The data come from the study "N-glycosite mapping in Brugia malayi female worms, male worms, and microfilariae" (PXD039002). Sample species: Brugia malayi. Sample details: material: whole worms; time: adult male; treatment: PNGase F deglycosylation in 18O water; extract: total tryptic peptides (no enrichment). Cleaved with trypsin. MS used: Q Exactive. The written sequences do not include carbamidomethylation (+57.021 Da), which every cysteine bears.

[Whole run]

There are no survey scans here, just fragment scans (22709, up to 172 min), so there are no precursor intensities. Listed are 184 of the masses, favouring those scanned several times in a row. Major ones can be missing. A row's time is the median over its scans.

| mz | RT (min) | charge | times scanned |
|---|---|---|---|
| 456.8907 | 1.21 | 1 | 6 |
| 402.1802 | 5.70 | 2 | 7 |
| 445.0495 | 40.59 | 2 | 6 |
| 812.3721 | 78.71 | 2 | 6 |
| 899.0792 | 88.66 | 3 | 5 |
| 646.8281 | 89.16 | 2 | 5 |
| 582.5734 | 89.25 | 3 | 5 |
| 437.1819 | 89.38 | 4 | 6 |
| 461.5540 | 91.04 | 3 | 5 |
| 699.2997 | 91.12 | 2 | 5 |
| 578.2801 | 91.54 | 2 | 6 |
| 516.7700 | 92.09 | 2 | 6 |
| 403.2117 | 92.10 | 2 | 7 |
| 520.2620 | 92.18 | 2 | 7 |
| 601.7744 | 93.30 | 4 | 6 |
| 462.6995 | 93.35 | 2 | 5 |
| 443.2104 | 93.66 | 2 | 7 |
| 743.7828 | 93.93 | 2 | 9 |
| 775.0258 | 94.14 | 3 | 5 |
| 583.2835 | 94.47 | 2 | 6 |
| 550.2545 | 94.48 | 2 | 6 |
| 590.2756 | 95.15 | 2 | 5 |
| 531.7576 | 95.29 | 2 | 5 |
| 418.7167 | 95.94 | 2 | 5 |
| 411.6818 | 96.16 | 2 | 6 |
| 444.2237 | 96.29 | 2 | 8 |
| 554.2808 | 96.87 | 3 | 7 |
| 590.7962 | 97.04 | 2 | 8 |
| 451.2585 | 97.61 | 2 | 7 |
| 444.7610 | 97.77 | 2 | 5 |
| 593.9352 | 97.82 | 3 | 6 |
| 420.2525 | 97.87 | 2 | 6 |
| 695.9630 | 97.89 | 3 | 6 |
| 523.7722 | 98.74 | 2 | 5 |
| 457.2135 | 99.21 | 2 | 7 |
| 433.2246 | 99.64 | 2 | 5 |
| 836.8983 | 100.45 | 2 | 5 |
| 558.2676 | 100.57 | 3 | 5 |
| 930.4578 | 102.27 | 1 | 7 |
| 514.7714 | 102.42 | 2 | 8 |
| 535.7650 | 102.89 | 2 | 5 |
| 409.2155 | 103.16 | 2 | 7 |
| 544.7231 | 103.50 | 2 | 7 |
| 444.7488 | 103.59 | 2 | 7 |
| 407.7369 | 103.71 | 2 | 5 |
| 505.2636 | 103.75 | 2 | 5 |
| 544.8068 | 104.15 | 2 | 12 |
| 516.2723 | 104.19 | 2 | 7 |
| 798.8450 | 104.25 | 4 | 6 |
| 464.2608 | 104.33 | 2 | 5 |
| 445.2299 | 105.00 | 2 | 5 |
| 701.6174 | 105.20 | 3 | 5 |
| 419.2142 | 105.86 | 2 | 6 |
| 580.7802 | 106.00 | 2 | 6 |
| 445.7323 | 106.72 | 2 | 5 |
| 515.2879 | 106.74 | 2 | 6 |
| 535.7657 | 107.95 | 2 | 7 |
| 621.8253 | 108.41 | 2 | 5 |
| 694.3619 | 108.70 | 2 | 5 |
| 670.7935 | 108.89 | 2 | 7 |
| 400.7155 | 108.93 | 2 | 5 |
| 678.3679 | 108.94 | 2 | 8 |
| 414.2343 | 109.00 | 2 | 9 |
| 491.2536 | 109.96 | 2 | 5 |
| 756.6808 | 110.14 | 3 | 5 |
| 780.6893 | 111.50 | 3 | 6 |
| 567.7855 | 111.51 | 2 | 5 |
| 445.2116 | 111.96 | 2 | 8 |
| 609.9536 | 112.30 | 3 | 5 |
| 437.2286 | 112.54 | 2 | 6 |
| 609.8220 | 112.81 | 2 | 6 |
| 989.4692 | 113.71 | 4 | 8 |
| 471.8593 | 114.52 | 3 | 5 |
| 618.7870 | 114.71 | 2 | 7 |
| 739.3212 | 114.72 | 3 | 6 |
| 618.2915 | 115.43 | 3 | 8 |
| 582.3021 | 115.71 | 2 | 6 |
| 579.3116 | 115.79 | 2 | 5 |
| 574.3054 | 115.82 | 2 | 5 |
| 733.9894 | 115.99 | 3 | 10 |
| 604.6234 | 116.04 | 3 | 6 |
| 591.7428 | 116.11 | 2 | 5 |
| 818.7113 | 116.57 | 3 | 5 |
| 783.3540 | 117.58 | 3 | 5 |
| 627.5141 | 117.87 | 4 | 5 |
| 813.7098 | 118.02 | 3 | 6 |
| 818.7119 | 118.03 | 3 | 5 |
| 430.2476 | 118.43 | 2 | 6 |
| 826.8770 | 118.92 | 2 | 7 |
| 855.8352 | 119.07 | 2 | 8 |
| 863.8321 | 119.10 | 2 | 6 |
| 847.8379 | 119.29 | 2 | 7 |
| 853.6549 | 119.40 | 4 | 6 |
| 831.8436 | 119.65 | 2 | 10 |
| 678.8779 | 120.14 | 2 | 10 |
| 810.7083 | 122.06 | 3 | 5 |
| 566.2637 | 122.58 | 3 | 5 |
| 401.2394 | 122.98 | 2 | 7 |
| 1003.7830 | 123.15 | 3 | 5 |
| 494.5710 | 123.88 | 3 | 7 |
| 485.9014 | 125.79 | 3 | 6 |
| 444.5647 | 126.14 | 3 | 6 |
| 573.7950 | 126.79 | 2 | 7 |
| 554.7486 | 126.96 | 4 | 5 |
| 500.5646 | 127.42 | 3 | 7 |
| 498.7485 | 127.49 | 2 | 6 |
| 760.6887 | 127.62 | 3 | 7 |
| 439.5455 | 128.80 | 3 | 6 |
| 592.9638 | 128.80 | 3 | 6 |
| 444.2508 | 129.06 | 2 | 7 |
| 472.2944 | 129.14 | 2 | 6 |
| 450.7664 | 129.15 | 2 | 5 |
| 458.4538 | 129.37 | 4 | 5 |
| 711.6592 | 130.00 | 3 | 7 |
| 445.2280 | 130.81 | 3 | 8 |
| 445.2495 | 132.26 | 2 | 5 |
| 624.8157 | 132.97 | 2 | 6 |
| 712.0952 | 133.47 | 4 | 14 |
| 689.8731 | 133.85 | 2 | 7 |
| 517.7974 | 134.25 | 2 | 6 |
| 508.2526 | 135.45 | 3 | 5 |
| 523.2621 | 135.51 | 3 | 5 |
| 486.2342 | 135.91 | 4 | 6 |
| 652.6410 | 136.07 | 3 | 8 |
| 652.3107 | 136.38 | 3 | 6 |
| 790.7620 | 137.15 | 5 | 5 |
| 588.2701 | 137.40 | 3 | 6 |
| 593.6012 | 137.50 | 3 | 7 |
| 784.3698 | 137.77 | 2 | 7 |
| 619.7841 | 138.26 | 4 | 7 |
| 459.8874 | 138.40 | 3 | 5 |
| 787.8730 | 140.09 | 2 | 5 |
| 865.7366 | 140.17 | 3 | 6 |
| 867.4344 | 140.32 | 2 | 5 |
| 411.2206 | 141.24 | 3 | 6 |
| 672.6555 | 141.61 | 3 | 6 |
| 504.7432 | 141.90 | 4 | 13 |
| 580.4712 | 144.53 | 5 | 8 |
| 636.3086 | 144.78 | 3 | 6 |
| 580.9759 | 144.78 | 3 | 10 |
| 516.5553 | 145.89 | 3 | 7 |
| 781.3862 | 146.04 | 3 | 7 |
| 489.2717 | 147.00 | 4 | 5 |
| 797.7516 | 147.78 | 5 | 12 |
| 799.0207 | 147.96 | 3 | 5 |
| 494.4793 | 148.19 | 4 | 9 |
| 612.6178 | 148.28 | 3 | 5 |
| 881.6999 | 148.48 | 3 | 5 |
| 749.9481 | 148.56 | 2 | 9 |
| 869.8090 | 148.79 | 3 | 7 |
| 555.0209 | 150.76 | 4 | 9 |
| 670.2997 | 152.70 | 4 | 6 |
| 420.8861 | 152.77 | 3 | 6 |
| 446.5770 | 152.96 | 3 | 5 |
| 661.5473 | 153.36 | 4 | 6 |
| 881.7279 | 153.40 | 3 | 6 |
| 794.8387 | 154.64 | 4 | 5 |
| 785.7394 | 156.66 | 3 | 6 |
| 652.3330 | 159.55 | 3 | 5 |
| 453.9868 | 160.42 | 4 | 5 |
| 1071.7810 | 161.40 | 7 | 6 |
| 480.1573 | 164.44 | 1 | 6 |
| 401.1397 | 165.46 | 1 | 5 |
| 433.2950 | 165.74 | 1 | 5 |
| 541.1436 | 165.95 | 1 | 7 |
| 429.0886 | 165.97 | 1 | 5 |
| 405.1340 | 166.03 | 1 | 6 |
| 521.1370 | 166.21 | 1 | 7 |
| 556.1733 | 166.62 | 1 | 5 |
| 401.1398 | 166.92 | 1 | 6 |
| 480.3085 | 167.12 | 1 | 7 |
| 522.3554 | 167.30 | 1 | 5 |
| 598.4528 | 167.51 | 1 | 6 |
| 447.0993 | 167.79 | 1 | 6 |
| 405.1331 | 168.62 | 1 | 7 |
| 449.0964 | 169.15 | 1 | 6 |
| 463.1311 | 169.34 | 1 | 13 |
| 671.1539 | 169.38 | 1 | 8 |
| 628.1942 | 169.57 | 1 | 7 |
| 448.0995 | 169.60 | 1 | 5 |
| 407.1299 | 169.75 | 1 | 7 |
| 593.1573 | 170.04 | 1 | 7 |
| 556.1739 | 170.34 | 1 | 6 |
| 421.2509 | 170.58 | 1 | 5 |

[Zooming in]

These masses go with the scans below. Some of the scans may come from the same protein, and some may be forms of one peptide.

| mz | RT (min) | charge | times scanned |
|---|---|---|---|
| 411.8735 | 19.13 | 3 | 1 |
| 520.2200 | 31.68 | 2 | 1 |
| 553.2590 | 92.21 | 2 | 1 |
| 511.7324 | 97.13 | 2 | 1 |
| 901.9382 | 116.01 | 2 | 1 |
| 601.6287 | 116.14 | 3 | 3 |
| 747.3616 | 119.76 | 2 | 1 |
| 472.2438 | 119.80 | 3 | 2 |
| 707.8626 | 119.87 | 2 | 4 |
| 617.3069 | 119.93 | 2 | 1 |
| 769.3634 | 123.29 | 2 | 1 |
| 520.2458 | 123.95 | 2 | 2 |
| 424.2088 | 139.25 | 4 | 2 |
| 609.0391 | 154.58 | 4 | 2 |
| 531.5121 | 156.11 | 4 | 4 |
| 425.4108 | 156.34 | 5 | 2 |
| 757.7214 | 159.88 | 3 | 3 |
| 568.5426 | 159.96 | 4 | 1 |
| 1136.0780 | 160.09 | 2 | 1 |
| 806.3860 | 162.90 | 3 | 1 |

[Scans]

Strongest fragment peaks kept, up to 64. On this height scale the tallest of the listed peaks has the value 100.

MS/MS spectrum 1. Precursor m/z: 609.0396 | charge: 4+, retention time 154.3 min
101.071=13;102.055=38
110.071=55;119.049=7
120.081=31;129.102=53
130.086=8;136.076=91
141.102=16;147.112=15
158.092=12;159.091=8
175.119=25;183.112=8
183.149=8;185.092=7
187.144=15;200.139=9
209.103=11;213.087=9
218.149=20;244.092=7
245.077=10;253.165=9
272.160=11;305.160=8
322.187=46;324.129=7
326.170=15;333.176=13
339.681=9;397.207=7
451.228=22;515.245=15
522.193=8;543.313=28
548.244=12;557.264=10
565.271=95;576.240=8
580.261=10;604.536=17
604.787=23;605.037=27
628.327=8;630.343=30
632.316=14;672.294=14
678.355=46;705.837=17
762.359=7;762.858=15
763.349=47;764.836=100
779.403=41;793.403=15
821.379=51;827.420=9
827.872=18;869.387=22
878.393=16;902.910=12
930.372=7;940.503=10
Call: KAEGELQAIHADM[Oxidation]DETLNEFR (prob. 99%)
Fragment ions:
mz,ion
101.07,imm Q
102.06,imm E
110.07,imm H
120.08,imm F
158.09,y1-NH3
175.12,y1
183.11,b2-NH3
185.09,b4-NH3^2
200.14,b2
209.10,internal HA
244.09,internal NE
245.08,internal DE
305.16,y2-NH3
322.19,y2
324.13,internal HAD
339.68,y5^2
451.23,y3
515.25,b5
548.24,y4-NH3
565.27,y4
604.54,precursor-H2O^4
604.79,precursor-NH3^4
605.04,precursor-NH3^4+i
628.33,b6
632.32,b12^2
678.36,y5
705.84,b13^2
763.35,b14^2
779.40,y6
827.42,b8
827.87,b15^2
869.39,b16-H2O^2
878.39,b16^2
940.50,b9

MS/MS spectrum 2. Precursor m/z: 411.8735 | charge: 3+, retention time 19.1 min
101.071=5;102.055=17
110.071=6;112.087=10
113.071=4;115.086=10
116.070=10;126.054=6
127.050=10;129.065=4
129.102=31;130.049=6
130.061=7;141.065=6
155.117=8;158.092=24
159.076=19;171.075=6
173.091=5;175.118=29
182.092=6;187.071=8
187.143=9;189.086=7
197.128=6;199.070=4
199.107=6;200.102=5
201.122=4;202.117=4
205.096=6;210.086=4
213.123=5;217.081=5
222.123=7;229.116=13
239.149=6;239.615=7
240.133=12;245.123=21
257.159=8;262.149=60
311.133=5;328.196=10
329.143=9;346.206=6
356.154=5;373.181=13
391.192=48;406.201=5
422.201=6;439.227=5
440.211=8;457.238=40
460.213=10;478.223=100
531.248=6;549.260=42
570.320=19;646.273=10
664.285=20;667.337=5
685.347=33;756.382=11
Call: KQAELDASESR (prob. 99%)
Fragment ions:
mz,ion
101.07,imm Q
102.06,imm E
112.09,imm R-NH3
141.07,internal AS-H2O
158.09,y1-NH3
159.08,internal AS
175.12,y1
187.07,internal DA
189.09,internal SE-CO
199.07,internal SE-H2O
200.10,internal QA
201.12,internal LD-CO
217.08,internal SE
229.12,internal LD
239.15,b2-H2O
239.62,y4^2
240.13,b2-NH3
245.12,y2-NH3
257.16,b2
262.15,y2
311.13,internal QAE-H2O
328.20,b3
329.14,internal QAE
373.18,y3-H2O
391.19,y3
439.23,b4-H2O
440.21,b4-NH3
457.24,b4
460.21,y4-H2O
478.22,y4
531.25,y5-H2O
549.26,y5
570.32,b5
646.27,y6-H2O
664.29,y6
667.34,b6-H2O
685.35,b6
756.38,b7

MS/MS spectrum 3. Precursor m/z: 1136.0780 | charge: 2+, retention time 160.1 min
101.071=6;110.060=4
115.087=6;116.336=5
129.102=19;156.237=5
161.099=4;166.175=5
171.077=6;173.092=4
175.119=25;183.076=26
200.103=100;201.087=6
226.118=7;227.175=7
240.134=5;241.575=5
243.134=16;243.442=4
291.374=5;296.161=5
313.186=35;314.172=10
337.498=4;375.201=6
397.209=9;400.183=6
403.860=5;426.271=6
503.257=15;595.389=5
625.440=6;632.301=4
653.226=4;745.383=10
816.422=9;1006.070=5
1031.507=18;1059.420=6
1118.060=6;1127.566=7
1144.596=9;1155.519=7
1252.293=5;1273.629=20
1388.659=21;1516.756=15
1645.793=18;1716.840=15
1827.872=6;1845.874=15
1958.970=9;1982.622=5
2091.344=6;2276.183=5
Call: AQILEAEKDEISQALEQAER (prob. 99%)
Fragment ions:
mz,ion
101.07,imm Q
173.09,internal EA-CO
175.12,y1
183.08,b2-NH3
200.10,b2
201.09,internal EA
227.18,internal IL
243.13,internal LE
296.16,b3-NH3
313.19,b3
314.17,internal LEA
375.20,y3
426.27,b4
503.26,y4
632.30,y5
745.38,y6
816.42,y7
1031.51,y9
1127.57,b10
1144.60,y10
1273.63,y11
1388.66,y12
1516.76,y13
1645.79,y14
1716.84,y15
1827.87,y16-H2O
1845.87,y16
1958.97,y17

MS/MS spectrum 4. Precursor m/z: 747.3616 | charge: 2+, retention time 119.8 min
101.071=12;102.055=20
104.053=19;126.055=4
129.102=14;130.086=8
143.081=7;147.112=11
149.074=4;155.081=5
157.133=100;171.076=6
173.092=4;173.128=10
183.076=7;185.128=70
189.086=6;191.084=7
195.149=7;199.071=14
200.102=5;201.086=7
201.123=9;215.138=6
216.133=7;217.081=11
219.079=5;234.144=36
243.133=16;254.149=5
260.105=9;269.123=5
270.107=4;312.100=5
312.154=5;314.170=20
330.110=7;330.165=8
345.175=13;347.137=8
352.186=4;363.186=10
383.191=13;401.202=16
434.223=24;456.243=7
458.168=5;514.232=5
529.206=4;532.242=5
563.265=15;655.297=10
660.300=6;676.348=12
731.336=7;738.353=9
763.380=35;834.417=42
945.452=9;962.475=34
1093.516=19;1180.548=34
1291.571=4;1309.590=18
Call: ALESMQASLEAESK (prob. 99%)
Fragment ions:
mz,ion
101.07,imm Q
102.06,imm E
104.05,imm M
129.10,y1-H2O
130.09,y1-NH3
147.11,y1
157.13,a2
173.09,internal EA-CO
173.13,internal SL-CO
183.08,internal EA-H2O
185.13,b2
189.09,internal ES-CO
191.08,internal SM-CO
199.07,internal ES-H2O
200.10,internal QA
201.09,internal EA
201.12,internal SL
215.14,internal LE-CO
216.13,y2-H2O
217.08,internal ES
219.08,internal SM
234.14,y2
243.13,internal LE
260.11,internal MQ
312.15,internal LES-H2O
314.17,b3
330.17,internal LES
345.18,y3-H2O
347.14,internal SMQ
363.19,y3
383.19,b4-H2O
401.20,b4
434.22,y4
514.23,b5-H2O
532.24,b5
563.27,y5
655.30,y12^2
660.30,b6
676.35,y6
731.34,b7
738.35,precursor-H2O^2
763.38,y7
834.42,y8
945.45,y9-NH3
962.48,y9
1093.52,y10
1180.55,y11
1291.57,y12-H2O
1309.59,y12

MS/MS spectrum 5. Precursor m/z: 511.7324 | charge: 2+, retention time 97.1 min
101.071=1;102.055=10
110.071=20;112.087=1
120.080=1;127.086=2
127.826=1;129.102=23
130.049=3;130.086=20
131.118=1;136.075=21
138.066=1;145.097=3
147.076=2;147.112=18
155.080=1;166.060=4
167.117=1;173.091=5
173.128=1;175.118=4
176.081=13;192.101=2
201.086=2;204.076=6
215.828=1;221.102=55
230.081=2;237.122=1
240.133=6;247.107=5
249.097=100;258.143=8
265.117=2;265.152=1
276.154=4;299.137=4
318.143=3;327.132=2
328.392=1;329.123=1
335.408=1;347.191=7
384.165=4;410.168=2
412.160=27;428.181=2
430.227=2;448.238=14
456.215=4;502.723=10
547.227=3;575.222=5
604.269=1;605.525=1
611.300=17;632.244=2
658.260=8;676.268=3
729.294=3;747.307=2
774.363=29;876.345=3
Call: [Gln->pyro-Glu]-QHYYTAEK (prob. 99%)
Fragment ions:
mz,ion
101.07,imm Q
102.06,imm E
110.07,imm H
129.10,y1-H2O
130.09,y1-NH3
136.08,imm Y
145.10,internal TA-CO
147.11,y1
155.08,internal TA-H2O
173.09,internal TA
201.09,internal AE
221.10,a2
237.12,internal YT-CO
247.11,internal YT-H2O
249.10,b2
258.14,y2-H2O
265.12,internal YT
276.15,y2
299.14,internal YY-CO
327.13,internal YY
347.19,y3
384.17,a3
410.17,internal YYT-H2O
412.16,b3
428.18,internal YYT
430.23,y4-H2O
448.24,y4
456.22,y7^2
502.72,precursor-H2O^2
547.23,a4
575.22,b4
611.30,y5
658.26,b5-H2O
676.27,b5
729.29,b6-H2O
747.31,b6
774.36,y6
876.35,b7

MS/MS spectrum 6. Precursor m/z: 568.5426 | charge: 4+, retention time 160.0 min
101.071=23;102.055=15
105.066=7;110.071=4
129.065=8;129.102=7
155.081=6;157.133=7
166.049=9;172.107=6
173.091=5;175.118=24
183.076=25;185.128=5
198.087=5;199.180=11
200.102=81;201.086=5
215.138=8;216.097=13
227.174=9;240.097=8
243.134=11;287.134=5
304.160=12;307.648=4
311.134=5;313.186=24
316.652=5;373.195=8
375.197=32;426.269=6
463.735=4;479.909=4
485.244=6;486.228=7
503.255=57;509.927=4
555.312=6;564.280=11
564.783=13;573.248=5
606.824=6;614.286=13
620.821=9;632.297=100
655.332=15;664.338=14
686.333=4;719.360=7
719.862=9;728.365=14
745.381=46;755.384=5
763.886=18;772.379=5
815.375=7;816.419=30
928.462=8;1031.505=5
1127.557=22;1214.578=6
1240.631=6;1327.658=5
The same neutral mass as scan 3, in a different charge state and at about the same time. Recurring here: that scan's b10, y1, y3, y4, y5, y6, y7 and y9.
Call: AQILEAEKDEISQALEQAER (prob. 99%)
Fragment ions:
mz,ion
101.07,imm Q
102.06,imm E
157.13,internal AL-CO
172.11,a2
173.09,internal EA-CO
175.12,y1
183.08,b2-NH3
185.13,internal AL
198.09,internal SQ-H2O
199.18,internal IL-CO
200.10,b2
201.09,internal EA
215.14,internal LE-CO
216.10,internal SQ
227.17,internal IL
243.13,internal LE
287.13,y2-NH3
304.16,y2
307.65,y5-H2O^2
313.19,b3
316.65,y5^2
373.20,y6^2
375.20,y3
426.27,b4
463.74,y8-H2O^2
485.24,y4-H2O
486.23,y4-NH3
503.26,y4
555.31,b5
564.28,b10^2
564.78,b10^2+i
614.29,y5-H2O
620.82,b11^2
632.30,y5
655.33,b12-H2O^2
664.34,b12^2
719.36,b13-H2O^2
719.86,b13-H2O^2+i
728.37,b13^2
745.38,y6
755.38,b7
763.89,b14^2
816.42,y7
1031.51,y9
1127.56,b10
1240.63,b11
1327.66,b12

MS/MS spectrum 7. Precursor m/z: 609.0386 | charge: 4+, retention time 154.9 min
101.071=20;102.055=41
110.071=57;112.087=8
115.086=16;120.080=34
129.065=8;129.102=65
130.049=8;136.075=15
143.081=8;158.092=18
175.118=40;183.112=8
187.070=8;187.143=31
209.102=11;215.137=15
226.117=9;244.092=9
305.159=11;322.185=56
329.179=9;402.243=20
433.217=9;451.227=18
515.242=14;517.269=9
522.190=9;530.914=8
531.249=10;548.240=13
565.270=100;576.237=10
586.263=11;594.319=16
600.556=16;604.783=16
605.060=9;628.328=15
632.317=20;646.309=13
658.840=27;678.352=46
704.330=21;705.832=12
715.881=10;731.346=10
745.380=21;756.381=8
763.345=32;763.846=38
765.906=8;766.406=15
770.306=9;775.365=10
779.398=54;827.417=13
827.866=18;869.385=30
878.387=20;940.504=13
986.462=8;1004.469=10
Same precursor as scan 1. The peaks in common include that scan's b15^2, b16^2, y1, y2, y3, y4, y5 and y6.
Call: KAEGELQAIHADM[Oxidation]DETLNEFR (prob. 99%)
Fragment ions:
mz,ion
101.07,imm Q
102.06,imm E
110.07,imm H
112.09,imm R-NH3
120.08,imm F
158.09,y1-NH3
175.12,y1
183.11,b2-NH3
187.07,internal EG
187.14,internal TL-CO
209.10,internal HA
215.14,internal TL
226.12,y3^2
244.09,internal NE
305.16,y2-NH3
322.19,y2
329.18,b3
433.22,y3-H2O
451.23,y3
515.24,b5
548.24,y4-NH3
565.27,y4
604.78,precursor-NH3^4
628.33,b6
632.32,b12^2
678.35,y5
705.83,b13^2
756.38,b7
763.35,b14^2
763.85,b14^2+i
779.40,y6
827.42,b8
827.87,b15^2
869.39,b16-H2O^2
878.39,b16^2
940.50,b9
Further peaks fit a co-eluting peptide: AAERFEAQTIELSNKVEDLNR, charge 4, m/z 609.06; its peaks: b2 143.08, y3 402.24, y4 517.27, y5 646.31, b6 704.33, y6 745.38, b7 775.37, b9 1004.47

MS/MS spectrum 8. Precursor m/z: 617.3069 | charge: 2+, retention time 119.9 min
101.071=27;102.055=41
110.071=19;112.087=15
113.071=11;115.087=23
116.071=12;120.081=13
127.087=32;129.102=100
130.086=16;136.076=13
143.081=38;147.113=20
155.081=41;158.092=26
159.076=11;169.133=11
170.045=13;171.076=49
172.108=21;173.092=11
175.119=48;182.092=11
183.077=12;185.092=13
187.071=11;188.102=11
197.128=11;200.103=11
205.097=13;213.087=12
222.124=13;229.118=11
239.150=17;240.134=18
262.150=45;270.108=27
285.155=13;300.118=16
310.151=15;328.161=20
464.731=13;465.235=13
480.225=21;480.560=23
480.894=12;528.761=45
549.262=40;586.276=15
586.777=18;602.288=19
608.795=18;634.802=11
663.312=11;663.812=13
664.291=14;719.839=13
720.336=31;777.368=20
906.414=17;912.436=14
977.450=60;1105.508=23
The same neutral mass as scan 2, at another charge, but 101 min later. The peaks in common include that scan's y1, y2, y5 and y6.
Call: KQAELDASESR (prob. 99%)
Fragment ions:
mz,ion
101.07,imm Q
102.06,imm E
112.09,imm R-NH3
158.09,y1-NH3
175.12,y1
239.15,b2-H2O
240.13,b2-NH3
262.15,y2
480.23,y9-H2O^2
549.26,y5
608.80,precursor-NH3^2
664.29,y6
777.37,y7
906.41,y8
977.45,y9
1105.51,y10

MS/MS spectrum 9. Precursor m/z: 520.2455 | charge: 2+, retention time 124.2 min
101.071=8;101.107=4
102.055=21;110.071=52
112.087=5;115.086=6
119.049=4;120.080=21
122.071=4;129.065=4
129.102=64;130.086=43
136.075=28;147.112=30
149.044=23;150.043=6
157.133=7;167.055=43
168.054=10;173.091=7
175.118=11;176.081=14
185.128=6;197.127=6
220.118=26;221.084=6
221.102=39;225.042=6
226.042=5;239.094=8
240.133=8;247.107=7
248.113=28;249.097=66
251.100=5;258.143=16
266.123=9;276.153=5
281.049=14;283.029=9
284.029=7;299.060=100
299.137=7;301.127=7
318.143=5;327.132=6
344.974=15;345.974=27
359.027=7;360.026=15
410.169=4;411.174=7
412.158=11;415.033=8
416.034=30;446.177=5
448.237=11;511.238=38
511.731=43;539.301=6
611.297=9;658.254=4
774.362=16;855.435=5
Against scan 5, the neutral mass is about 17.03 Da heavier. Shared peaks include that scan's y1, y2, y4, y5 and y6. Moved by the same mass: that scan's b2 to 266.12.
Call: QHYYTAEK (prob. 99%)
Fragment ions:
mz,ion
101.07,a1
101.11,imm K
102.06,imm E
110.07,imm H
129.10,y1-H2O
130.09,y1-NH3
136.08,imm Y
147.11,y1
248.11,b2-H2O
249.10,b2-NH3
258.14,y2-H2O
266.12,b2
276.15,y2
411.17,b3-H2O
412.16,b3-NH3
448.24,y4
511.24,precursor-H2O^2
511.73,precursor-NH3^2
611.30,y5
774.36,y6

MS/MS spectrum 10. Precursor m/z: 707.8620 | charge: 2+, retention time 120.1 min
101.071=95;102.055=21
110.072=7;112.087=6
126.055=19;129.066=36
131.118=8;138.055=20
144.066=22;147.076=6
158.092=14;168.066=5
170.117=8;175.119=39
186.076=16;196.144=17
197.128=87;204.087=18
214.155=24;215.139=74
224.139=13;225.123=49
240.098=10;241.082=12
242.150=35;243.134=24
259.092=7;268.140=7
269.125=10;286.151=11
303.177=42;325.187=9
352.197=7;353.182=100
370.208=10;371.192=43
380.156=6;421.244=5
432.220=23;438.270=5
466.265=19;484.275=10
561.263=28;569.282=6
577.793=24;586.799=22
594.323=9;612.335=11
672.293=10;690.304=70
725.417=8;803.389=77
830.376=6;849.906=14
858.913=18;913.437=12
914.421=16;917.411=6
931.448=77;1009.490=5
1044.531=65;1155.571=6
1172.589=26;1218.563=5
Call: EIQLQIEEEQR (prob. 99%)
Fragment ions:
mz,ion
101.07,imm Q
102.06,a1
112.09,imm R-NH3
158.09,y1-NH3
175.12,y1
214.16,internal IQ-CO
215.14,a2
225.12,b2-H2O
241.08,internal EE-H2O
242.15,internal IQ
243.13,b2
259.09,internal EE
286.15,y2-NH3
303.18,y2
353.18,b3-H2O
370.21,internal QLQ
371.19,b3
432.22,y3
466.27,b4-H2O
484.28,b4
561.26,y4
577.79,y9-H2O^2
586.80,y9^2
594.32,b5-H2O
612.34,b5
672.29,y5-H2O
690.30,y5
725.42,b6
803.39,y6
913.44,y7-H2O
914.42,y7-NH3
931.45,y7
1044.53,y8
1155.57,y9-NH3
1172.59,y9

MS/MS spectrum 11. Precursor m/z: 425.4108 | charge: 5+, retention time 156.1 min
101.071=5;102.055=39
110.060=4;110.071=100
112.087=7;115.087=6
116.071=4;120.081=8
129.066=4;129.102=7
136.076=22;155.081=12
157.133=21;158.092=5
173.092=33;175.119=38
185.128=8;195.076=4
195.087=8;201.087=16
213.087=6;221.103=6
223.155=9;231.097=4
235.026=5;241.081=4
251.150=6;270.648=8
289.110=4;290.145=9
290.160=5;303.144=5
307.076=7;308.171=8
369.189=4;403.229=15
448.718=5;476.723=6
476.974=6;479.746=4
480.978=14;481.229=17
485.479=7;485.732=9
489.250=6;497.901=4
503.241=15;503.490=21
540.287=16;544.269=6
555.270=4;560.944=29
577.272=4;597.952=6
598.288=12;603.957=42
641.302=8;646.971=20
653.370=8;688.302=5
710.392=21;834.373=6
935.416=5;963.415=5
Call: LAEEYRQEQEHGLHIDR (prob. 99%)
Fragment ions:
mz,ion
101.07,imm Q
102.06,imm E
110.07,imm H
112.09,imm R-NH3
136.08,imm Y
157.13,a2
158.09,y1-NH3
173.09,internal AE-CO
175.12,y1
185.13,b2
195.09,internal HG
201.09,internal AE
223.16,internal LH-CO
251.15,internal LH
270.65,y4^2
290.15,y2
308.17,internal HGL
403.23,y3
479.75,y8-H2O^2
540.29,y4
544.27,y9-NH3^2
560.94,y13^3
577.27,internal EYRQ
603.96,y14^3
646.97,y15^3
653.37,y5
710.39,y6

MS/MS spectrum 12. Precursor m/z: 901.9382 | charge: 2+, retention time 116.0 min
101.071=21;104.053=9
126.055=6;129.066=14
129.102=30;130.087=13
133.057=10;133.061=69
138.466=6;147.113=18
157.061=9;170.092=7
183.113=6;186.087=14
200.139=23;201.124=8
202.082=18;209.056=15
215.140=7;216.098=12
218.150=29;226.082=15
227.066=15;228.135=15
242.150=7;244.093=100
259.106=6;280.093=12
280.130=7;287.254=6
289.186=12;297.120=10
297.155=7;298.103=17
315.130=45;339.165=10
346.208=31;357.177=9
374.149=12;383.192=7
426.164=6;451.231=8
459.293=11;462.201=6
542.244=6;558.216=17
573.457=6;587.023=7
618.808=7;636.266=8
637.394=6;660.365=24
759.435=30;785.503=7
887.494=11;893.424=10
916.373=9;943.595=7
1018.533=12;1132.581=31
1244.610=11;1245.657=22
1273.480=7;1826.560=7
Call: DQANELNMQVSNLGAAK (prob. 99%)
Fragment ions:
mz,ion
101.07,imm Q
104.05,imm M
129.07,internal GA
129.10,y1-H2O
130.09,y1-NH3
147.11,y1
186.09,internal AN
200.14,y2-H2O
201.12,y2-NH3
202.08,internal SN
216.10,a2
218.15,y2
226.08,b2-H2O
227.07,b2-NH3
228.14,internal LN
242.15,internal LGA
244.09,b2
289.19,y3
297.12,b3-H2O
298.10,b3-NH3
315.13,b3
339.17,internal NEL-H2O
346.21,y4
357.18,internal NEL
374.15,internal NMQ
459.29,y5
558.22,b5
660.37,y7
759.44,y8
887.49,y9
893.42,precursor-NH3^2
1018.53,y10
1132.58,y11
1245.66,y12

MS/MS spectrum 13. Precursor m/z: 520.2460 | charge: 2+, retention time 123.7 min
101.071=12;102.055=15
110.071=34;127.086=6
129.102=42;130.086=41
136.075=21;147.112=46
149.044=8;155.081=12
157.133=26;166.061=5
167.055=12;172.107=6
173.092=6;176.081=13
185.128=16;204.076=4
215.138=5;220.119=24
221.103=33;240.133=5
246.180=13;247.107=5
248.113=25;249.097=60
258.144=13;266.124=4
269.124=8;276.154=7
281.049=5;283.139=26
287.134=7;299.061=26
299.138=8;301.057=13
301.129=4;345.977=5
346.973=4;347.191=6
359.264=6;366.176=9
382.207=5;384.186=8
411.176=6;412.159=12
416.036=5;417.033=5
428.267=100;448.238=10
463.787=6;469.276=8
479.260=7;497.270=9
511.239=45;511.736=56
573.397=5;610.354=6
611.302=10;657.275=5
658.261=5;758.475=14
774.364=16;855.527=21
Same precursor as scan 9 and at about the same time. Shared peaks include that scan's b2, y1, y2, y4, y5 and y6.
Call: QHYYTAEK (prob. 99%)
Fragment ions:
mz,ion
101.07,a1
102.06,imm E
110.07,imm H
129.10,y1-H2O
130.09,y1-NH3
136.08,imm Y
147.11,y1
155.08,internal TA-H2O
173.09,internal TA
248.11,b2-H2O
249.10,b2-NH3
258.14,y2-H2O
266.12,b2
276.15,y2
301.13,internal HY
347.19,y3
411.18,b3-H2O
412.16,b3-NH3
448.24,y4
511.24,precursor-H2O^2
511.74,precursor-NH3^2
611.30,y5
774.36,y6
Further peaks fit a co-eluting peptide: IAPGQTLIVK, charge 2, m/z 520.33; its peaks: b2 185.13, y2 246.18, y3 359.26, y5 573.40, y7 758.48, y8 855.53

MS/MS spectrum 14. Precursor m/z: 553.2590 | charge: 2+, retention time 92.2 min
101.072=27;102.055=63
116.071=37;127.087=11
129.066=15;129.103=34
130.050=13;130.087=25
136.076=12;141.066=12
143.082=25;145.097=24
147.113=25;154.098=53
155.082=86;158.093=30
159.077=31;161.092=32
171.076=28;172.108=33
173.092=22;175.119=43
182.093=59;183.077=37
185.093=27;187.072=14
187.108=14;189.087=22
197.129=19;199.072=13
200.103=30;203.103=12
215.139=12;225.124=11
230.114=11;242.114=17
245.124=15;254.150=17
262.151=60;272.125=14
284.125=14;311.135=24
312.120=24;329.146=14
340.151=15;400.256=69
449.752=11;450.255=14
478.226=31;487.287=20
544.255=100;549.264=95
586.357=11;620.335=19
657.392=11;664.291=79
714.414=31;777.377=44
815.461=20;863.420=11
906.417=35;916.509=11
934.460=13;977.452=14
Against scan 2, the neutral mass is about 128.10 Da lighter. The peaks in common include scan 2's y1, y2, y4, y5 and y6. Moved by the same mass: scan 2's b3 to 200.10 (b2 here), b4 to 329.15 (b3 here).
Call: QAELDASESR (prob. 99%)
Fragment ions:
mz,ion
101.07,a1
102.06,imm E
141.07,internal AS-H2O
158.09,y1-NH3
159.08,internal AS
172.11,a2
175.12,y1
182.09,b2-H2O
183.08,b2-NH3
187.07,internal DA
200.10,b2
245.12,y2-NH3
262.15,y2
311.14,b3-H2O
312.12,b3-NH3
329.15,b3
478.23,y4
544.26,precursor-H2O^2
549.26,y5
664.29,y6
777.38,y7
906.42,y8
977.45,y9
Further peaks fit a co-eluting peptide: TSTTGAVSPGVK, charge 2, m/z 552.80; its peaks: y1 147.11, b2 189.09, y4 400.26, y5 487.29, y6 586.36, y7 657.39, y8 714.41, y9 815.46, y10 916.51

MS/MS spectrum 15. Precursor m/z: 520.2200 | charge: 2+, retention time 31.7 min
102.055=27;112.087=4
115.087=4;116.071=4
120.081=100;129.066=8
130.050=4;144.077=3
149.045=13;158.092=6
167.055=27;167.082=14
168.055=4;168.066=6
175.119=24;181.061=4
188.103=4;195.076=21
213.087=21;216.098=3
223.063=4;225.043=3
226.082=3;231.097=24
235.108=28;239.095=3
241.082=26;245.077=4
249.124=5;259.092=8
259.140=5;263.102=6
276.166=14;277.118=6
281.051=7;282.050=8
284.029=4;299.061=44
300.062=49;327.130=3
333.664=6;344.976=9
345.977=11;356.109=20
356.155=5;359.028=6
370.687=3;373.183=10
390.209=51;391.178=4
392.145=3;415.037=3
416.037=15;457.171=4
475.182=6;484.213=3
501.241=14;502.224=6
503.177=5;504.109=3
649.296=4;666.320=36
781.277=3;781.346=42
Call: EEDFENTR (prob. 99%)
Fragment ions:
mz,ion
102.06,a1
112.09,imm R-NH3
120.08,imm F
158.09,y1-NH3
175.12,y1
188.10,internal NT-CO
216.10,internal NT
231.10,a2
235.11,internal DF-CO
241.08,b2-H2O
245.08,internal ED
249.12,internal FE-CO
259.09,b2
259.14,y2-NH3
263.10,internal DF
276.17,y2
277.12,internal FE
333.66,y5^2
356.11,b3-H2O
373.18,y3-NH3
390.21,y3
391.18,y6^2
392.15,internal EDF
501.24,y4-H2O
502.22,y4-NH3
503.18,b4-H2O
649.30,y5-NH3
666.32,y5
781.35,y6

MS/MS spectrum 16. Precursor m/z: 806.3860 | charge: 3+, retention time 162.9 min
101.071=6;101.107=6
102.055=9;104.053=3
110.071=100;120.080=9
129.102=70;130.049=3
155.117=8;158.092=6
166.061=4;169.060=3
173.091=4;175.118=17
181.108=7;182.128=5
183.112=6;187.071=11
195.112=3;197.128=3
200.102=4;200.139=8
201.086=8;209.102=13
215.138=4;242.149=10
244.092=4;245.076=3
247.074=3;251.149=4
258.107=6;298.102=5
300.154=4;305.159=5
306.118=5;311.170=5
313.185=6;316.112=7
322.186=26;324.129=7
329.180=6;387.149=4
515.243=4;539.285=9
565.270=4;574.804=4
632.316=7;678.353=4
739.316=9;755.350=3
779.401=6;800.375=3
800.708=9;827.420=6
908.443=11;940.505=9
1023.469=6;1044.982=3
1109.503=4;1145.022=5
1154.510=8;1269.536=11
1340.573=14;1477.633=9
Compared with scan 7, this peptide measures about 15.99 Da lighter. Shared peaks include scan 7's b8, b9, b12^2, y1, y2, y4, y5 and y6. Moved by the same mass, divided by the ion's charge: that scan's b14^2 to 755.35.
Call: KAEGELQAIHADMDETLNEFR (prob. 99%)
Fragment ions:
mz,ion
101.07,imm Q
101.11,a1
102.06,imm E
104.05,imm M
110.07,imm H
120.08,imm F
158.09,y1-NH3
169.06,internal EG-H2O
173.09,internal AE-CO
175.12,y1
181.11,internal HA-CO
182.13,b2-H2O
183.11,b2-NH3
187.07,internal EG
197.13,internal TL-H2O
200.10,internal QA
200.14,b2
201.09,internal AE
209.10,internal HA
215.14,internal TL
242.15,internal LQ
244.09,internal NE
245.08,internal DE
247.07,internal DM
251.15,internal IH
258.11,internal AEG
298.10,internal EGE-H2O
300.15,internal GEL
305.16,y2-NH3
311.17,b3-H2O
313.19,internal LQA
316.11,internal EGE
322.19,y2
324.13,internal HAD
329.18,b3
387.15,internal AEGE
515.24,b5
539.29,b10^2
565.27,y4
574.80,b11^2
632.32,b12^2
678.35,y5
739.32,y12^2
755.35,b14^2
779.40,y6
800.38,precursor-H2O^3
800.71,precursor-NH3^3
827.42,b8
908.44,y7
940.51,b9
1023.47,y8
1044.98,y18^2
1109.50,y19^2
1145.02,y20^2
1154.51,y9
1269.54,y10
1340.57,y11
1477.63,y12

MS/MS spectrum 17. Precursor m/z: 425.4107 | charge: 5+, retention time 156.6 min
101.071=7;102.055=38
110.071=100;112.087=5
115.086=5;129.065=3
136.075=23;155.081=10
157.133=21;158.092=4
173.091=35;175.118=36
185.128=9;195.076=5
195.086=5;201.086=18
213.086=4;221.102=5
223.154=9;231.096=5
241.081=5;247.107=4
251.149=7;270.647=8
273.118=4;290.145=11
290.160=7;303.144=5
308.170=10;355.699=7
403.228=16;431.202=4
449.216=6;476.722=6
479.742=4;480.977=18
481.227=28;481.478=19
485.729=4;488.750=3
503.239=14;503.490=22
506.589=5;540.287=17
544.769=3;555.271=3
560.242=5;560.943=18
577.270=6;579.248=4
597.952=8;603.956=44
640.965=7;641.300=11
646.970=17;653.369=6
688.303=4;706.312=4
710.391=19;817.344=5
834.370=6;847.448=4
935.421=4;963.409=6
The same precursor as scan 11. Shared peaks include scan 11's y3, y4, y4^2, y5, y6, y13^3, y14^3 and y15^3.
Call: LAEEYRQEQEHGLHIDR (prob. 99%)
Fragment ions:
mz,ion
101.07,imm Q
102.06,imm E
110.07,imm H
112.09,imm R-NH3
136.08,imm Y
157.13,a2
158.09,y1-NH3
173.09,internal AE-CO
175.12,y1
185.13,b2
195.09,internal HG
201.09,internal AE
223.15,internal LH-CO
251.15,internal LH
270.65,y4^2
273.12,y2-NH3
290.15,y2
308.17,internal HGL
355.70,y6^2
403.23,y3
431.20,internal EYR-H2O
449.22,internal EYR
479.74,y8-H2O^2
488.75,y8^2
506.59,y12^3
540.29,y4
560.94,y13^3
577.27,internal EYRQ
603.96,y14^3
646.97,y15^3
653.37,y5
710.39,y6
847.45,y7

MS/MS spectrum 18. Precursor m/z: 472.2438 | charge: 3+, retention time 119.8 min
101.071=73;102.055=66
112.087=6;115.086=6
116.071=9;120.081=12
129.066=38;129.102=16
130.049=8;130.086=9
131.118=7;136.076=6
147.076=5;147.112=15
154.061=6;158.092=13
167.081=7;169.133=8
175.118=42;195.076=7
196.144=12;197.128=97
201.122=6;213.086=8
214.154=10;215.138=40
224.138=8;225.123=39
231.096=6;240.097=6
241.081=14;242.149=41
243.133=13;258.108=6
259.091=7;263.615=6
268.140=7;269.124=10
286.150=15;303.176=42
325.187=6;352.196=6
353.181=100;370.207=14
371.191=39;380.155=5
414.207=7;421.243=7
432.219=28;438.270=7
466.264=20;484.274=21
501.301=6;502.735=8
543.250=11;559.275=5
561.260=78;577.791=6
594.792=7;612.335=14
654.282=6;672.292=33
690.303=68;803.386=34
The same neutral mass as scan 10, in a different charge state and at about the same time. Recurring here: scan 10's b4, b5, y1, y2, y3, y4, y5 and y6.
Call: EIQLQIEEEQR (prob. 99%)
Fragment ions:
mz,ion
101.07,imm Q
102.06,a1
112.09,imm R-NH3
158.09,y1-NH3
175.12,y1
214.15,internal IQ-CO
215.14,a2
225.12,b2-H2O
231.10,internal EE-CO
240.10,internal EQ-H2O
241.08,internal EE-H2O
242.15,internal IQ
243.13,b2
258.11,internal EQ
259.09,internal EE
286.15,y2-NH3
303.18,y2
353.18,b3-H2O
370.21,internal QLQ
371.19,b3
414.21,y3-H2O
432.22,y3
466.26,b4-H2O
484.27,b4
543.25,y4-H2O
561.26,y4
577.79,y9-H2O^2
612.34,b5
672.29,y5-H2O
690.30,y5
803.39,y6

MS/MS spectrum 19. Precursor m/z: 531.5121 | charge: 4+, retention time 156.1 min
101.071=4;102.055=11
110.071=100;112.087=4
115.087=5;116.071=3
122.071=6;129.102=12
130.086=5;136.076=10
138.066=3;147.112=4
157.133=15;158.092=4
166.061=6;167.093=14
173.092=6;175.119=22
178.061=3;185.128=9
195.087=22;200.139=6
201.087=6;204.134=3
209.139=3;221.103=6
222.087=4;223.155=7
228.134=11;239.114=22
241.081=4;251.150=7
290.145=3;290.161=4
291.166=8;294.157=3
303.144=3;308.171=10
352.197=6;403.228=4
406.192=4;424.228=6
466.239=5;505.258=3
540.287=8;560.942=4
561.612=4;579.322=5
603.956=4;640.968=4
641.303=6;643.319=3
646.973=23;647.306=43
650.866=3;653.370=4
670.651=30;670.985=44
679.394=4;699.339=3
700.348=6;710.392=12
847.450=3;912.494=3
Same neutral mass as scan 11, at another charge and at about the same time. The peaks in common include that scan's y2, y3, y4, y5, y6, y13^3, y14^3 and y15^3.
Call: LAEEYRQEQEHGLHIDR (prob. 99%)
Fragment ions:
mz,ion
101.07,imm Q
102.06,imm E
110.07,imm H
112.09,imm R-NH3
136.08,imm Y
157.13,a2
158.09,y1-NH3
167.09,internal HG-CO
173.09,internal AE-CO
175.12,y1
185.13,b2
195.09,internal HG
201.09,internal AE
223.16,internal LH-CO
251.15,internal LH
290.15,y2
308.17,internal HGL
403.23,y3
424.23,y7^2
540.29,y4
560.94,y13^3
603.96,y14^3
646.97,y15^3
647.31,y15^3+i
653.37,y5
670.65,y16^3
670.99,y16^3+i
710.39,y6
847.45,y7

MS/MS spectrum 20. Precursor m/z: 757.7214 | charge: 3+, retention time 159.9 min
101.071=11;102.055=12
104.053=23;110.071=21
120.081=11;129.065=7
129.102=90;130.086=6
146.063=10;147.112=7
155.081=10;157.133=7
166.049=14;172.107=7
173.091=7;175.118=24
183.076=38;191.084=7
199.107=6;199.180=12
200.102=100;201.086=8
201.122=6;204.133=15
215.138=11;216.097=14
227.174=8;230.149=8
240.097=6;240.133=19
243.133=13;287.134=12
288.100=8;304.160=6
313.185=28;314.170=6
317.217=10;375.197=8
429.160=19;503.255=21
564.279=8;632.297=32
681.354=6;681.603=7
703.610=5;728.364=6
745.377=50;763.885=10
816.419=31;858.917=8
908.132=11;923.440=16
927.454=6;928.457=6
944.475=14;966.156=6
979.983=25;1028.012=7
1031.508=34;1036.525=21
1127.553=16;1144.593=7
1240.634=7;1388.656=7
The same neutral mass as scan 3, at another charge and at about the same time. Shared peaks include that scan's y3, y4, y5, y6, y7, y9, y10 and y12.
Call: AQILEAEKDEISQALEQAER (prob. 99%)
Fragment ions:
mz,ion
101.07,imm Q
102.06,imm E
172.11,a2
173.09,internal EA-CO
175.12,y1
183.08,b2-NH3
199.18,internal IL-CO
200.10,b2
201.09,internal EA
201.12,internal IS
215.14,internal LE-CO
216.10,internal SQ
227.17,internal IL
243.13,internal LE
287.13,y2-NH3
304.16,y2
313.19,b3
314.17,internal LEA
375.20,y3
503.26,y4
564.28,b10^2
632.30,y5
728.36,b13^2
745.38,y6
763.89,b14^2
816.42,y7
858.92,y15^2
923.44,y16^2
927.45,y8-NH3
928.46,y8-NH3+i
944.48,y8
979.98,y17^2
1028.01,y18-NH3^2
1031.51,y9
1036.53,y18^2
1127.55,b10
1144.59,y10
1240.63,b11
1388.66,y12

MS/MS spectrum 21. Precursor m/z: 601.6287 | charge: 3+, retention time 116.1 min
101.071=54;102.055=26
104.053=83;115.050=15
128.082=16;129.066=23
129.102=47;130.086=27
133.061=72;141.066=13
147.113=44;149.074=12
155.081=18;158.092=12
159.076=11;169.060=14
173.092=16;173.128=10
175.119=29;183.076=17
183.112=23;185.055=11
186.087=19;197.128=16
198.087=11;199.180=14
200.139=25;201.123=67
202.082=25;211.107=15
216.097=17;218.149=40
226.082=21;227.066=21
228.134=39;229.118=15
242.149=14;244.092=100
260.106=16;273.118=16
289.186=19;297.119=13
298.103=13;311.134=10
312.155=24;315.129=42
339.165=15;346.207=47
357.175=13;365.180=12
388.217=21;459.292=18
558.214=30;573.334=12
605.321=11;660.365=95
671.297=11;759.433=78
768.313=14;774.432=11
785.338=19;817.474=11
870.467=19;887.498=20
The same neutral mass as scan 12, in a different charge state and at about the same time. Recurring here: that scan's y1, y2, y3, y4, y5, y7, y8 and y9.
Call: DQANELNMQVSNLGAAK (prob. 99%)
Fragment ions:
mz,ion
101.07,imm Q
102.06,imm E
104.05,imm M
129.07,internal GA
129.10,y1-H2O
130.09,y1-NH3
147.11,y1
158.09,internal AN-CO
186.09,internal AN
200.14,y2-H2O
201.12,y2-NH3
202.08,internal SN
216.10,a2
218.15,y2
226.08,b2-H2O
227.07,b2-NH3
228.13,internal LN
242.15,internal LGA
244.09,b2
260.11,internal MQ
289.19,y3
297.12,b3-H2O
298.10,b3-NH3
315.13,b3
339.17,internal NEL-H2O
346.21,y4
357.18,internal NEL
459.29,y5
558.21,b5
573.33,y6
660.37,y7
671.30,b6
759.43,y8
768.31,b7-NH3
785.34,b7
870.47,y9-NH3
887.50,y9

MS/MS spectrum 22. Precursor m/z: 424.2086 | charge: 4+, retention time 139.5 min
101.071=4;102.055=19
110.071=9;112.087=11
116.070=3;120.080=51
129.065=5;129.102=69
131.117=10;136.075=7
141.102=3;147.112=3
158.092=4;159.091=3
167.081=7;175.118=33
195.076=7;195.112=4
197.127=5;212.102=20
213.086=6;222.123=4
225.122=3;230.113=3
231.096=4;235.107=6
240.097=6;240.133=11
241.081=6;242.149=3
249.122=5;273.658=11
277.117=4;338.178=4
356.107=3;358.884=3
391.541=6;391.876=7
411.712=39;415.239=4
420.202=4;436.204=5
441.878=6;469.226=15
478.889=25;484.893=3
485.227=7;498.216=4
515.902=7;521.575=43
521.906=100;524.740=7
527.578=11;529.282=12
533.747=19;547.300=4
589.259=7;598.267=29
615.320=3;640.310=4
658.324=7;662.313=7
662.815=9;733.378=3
Call: IQEKEEDFENTRR (prob. 99%)
Fragment ions:
mz,ion
101.07,imm Q
102.06,imm E
112.09,imm R-NH3
120.08,imm F
158.09,y1-NH3
175.12,y1
225.12,b2-NH3
242.15,b2
273.66,y4^2
338.18,y5^2
411.71,y6^2
415.24,y3-NH3
441.88,y10^3
469.23,y7^2
484.89,y11^3
524.74,y8-H2O^2
527.58,y12^3
529.28,y4-NH3
533.75,y8^2
589.26,y9-H2O^2
598.27,y9^2
658.32,y5-NH3
662.31,y10^2
662.82,y10^2+i

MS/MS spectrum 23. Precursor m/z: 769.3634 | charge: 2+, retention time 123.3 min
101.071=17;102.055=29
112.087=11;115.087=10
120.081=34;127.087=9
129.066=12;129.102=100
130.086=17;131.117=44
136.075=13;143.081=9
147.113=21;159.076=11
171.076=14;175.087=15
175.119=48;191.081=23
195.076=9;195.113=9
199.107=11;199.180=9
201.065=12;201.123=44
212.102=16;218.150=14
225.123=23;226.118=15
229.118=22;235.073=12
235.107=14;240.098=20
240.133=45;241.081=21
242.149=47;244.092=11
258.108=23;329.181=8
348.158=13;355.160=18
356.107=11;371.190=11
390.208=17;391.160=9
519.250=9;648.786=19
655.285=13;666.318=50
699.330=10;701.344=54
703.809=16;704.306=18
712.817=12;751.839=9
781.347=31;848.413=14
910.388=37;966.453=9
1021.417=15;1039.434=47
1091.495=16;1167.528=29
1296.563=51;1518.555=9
Relative to scan 15, the neutral mass is about 498.29 Da heavier. Shared peaks include scan 15's y1, y3, y5 and y6.
Call: IQEKEEDFENTR (prob. 99%)
Fragment ions:
mz,ion
101.07,imm Q
102.06,imm E
112.09,imm R-NH3
120.08,imm F
175.12,y1
225.12,b2-NH3
242.15,b2
371.19,b3
390.21,y3
391.16,internal FEN
519.25,y4
648.79,y10^2
666.32,y5
703.81,y11-H2O^2
704.31,y11-NH3^2
712.82,y11^2
781.35,y6
910.39,y7
1021.42,y8-H2O
1039.43,y8
1167.53,y9
1296.56,y10

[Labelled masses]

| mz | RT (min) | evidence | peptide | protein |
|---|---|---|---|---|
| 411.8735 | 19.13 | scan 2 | KQAELDASESR | Myosin heavy chain B (MHC B), putative (A0A4E9FJB5) |
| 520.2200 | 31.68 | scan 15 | EEDFENTR | Myosin heavy chain B (MHC B), putative (A0A4E9FJB5) |
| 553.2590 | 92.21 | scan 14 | QAELDASESR | Myosin heavy chain B (MHC B), putative (A0A4E9FJB5) |
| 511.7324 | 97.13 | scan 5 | [Gln->pyro-Glu]-QHYYTAEK | Myosin heavy chain B (MHC B), putative (A0A4E9FJB5) |
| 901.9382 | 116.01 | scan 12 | DQANELNMQVSNLGAAK | Myosin heavy chain B (MHC B), putative (A0A4E9FJB5) |
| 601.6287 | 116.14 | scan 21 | DQANELNMQVSNLGAAK | Myosin heavy chain B (MHC B), putative (A0A4E9FJB5) |
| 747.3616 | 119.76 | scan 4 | ALESMQASLEAESK | Myosin heavy chain B (MHC B), putative (A0A4E9FJB5) |
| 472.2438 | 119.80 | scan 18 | EIQLQIEEEQR | Myosin heavy chain B (MHC B), putative (A0A4E9FJB5) |
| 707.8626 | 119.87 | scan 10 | EIQLQIEEEQR | Myosin heavy chain B (MHC B), putative (A0A4E9FJB5) |
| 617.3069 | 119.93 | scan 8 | KQAELDASESR | Myosin heavy chain B (MHC B), putative (A0A4E9FJB5) |
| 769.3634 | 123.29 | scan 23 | IQEKEEDFENTR | Myosin heavy chain B (MHC B), putative (A0A4E9FJB5) |
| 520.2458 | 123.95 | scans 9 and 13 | QHYYTAEK | Myosin heavy chain B (MHC B), putative (A0A4E9FJB5) |
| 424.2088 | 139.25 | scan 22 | IQEKEEDFENTRR | Myosin heavy chain B (MHC B), putative (A0A4E9FJB5) |
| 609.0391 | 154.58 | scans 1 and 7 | KAEGELQAIHADM[Oxidation]DETLNEFR | Myosin heavy chain B (MHC B), putative (A0A4E9FJB5) |
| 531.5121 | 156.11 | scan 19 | LAEEYRQEQEHGLHIDR | Myosin heavy chain B (MHC B), putative (A0A4E9FJB5) |
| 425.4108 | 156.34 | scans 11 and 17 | LAEEYRQEQEHGLHIDR | Myosin heavy chain B (MHC B), putative (A0A4E9FJB5) |
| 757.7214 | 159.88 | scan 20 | AQILEAEKDEISQALEQAER | Myosin heavy chain B (MHC B), putative (A0A4E9FJB5) |
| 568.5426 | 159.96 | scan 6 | AQILEAEKDEISQALEQAER | Myosin heavy chain B (MHC B), putative (A0A4E9FJB5) |
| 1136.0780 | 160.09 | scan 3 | AQILEAEKDEISQALEQAER | Myosin heavy chain B (MHC B), putative (A0A4E9FJB5) |
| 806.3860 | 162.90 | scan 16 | KAEGELQAIHADMDETLNEFR | Myosin heavy chain B (MHC B), putative (A0A4E9FJB5) |

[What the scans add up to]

- Scans 1, 2, 3, 4, 5, 6, 7, 8, 9, 10, 11, 12, 13, 14, 15, 16, 17, 18, 19, 20, 21, 22 and 23: 12 peptides of Myosin heavy chain B (MHC B), putative (Bm3307, A0A4E9FJB5). These scans cover residues 1590-1602, 1607-1620, 1666-1676, 1683-1690, 1692-1711, 1714-1741, 1743-1763 and 1779-1795 of its 1970 residues.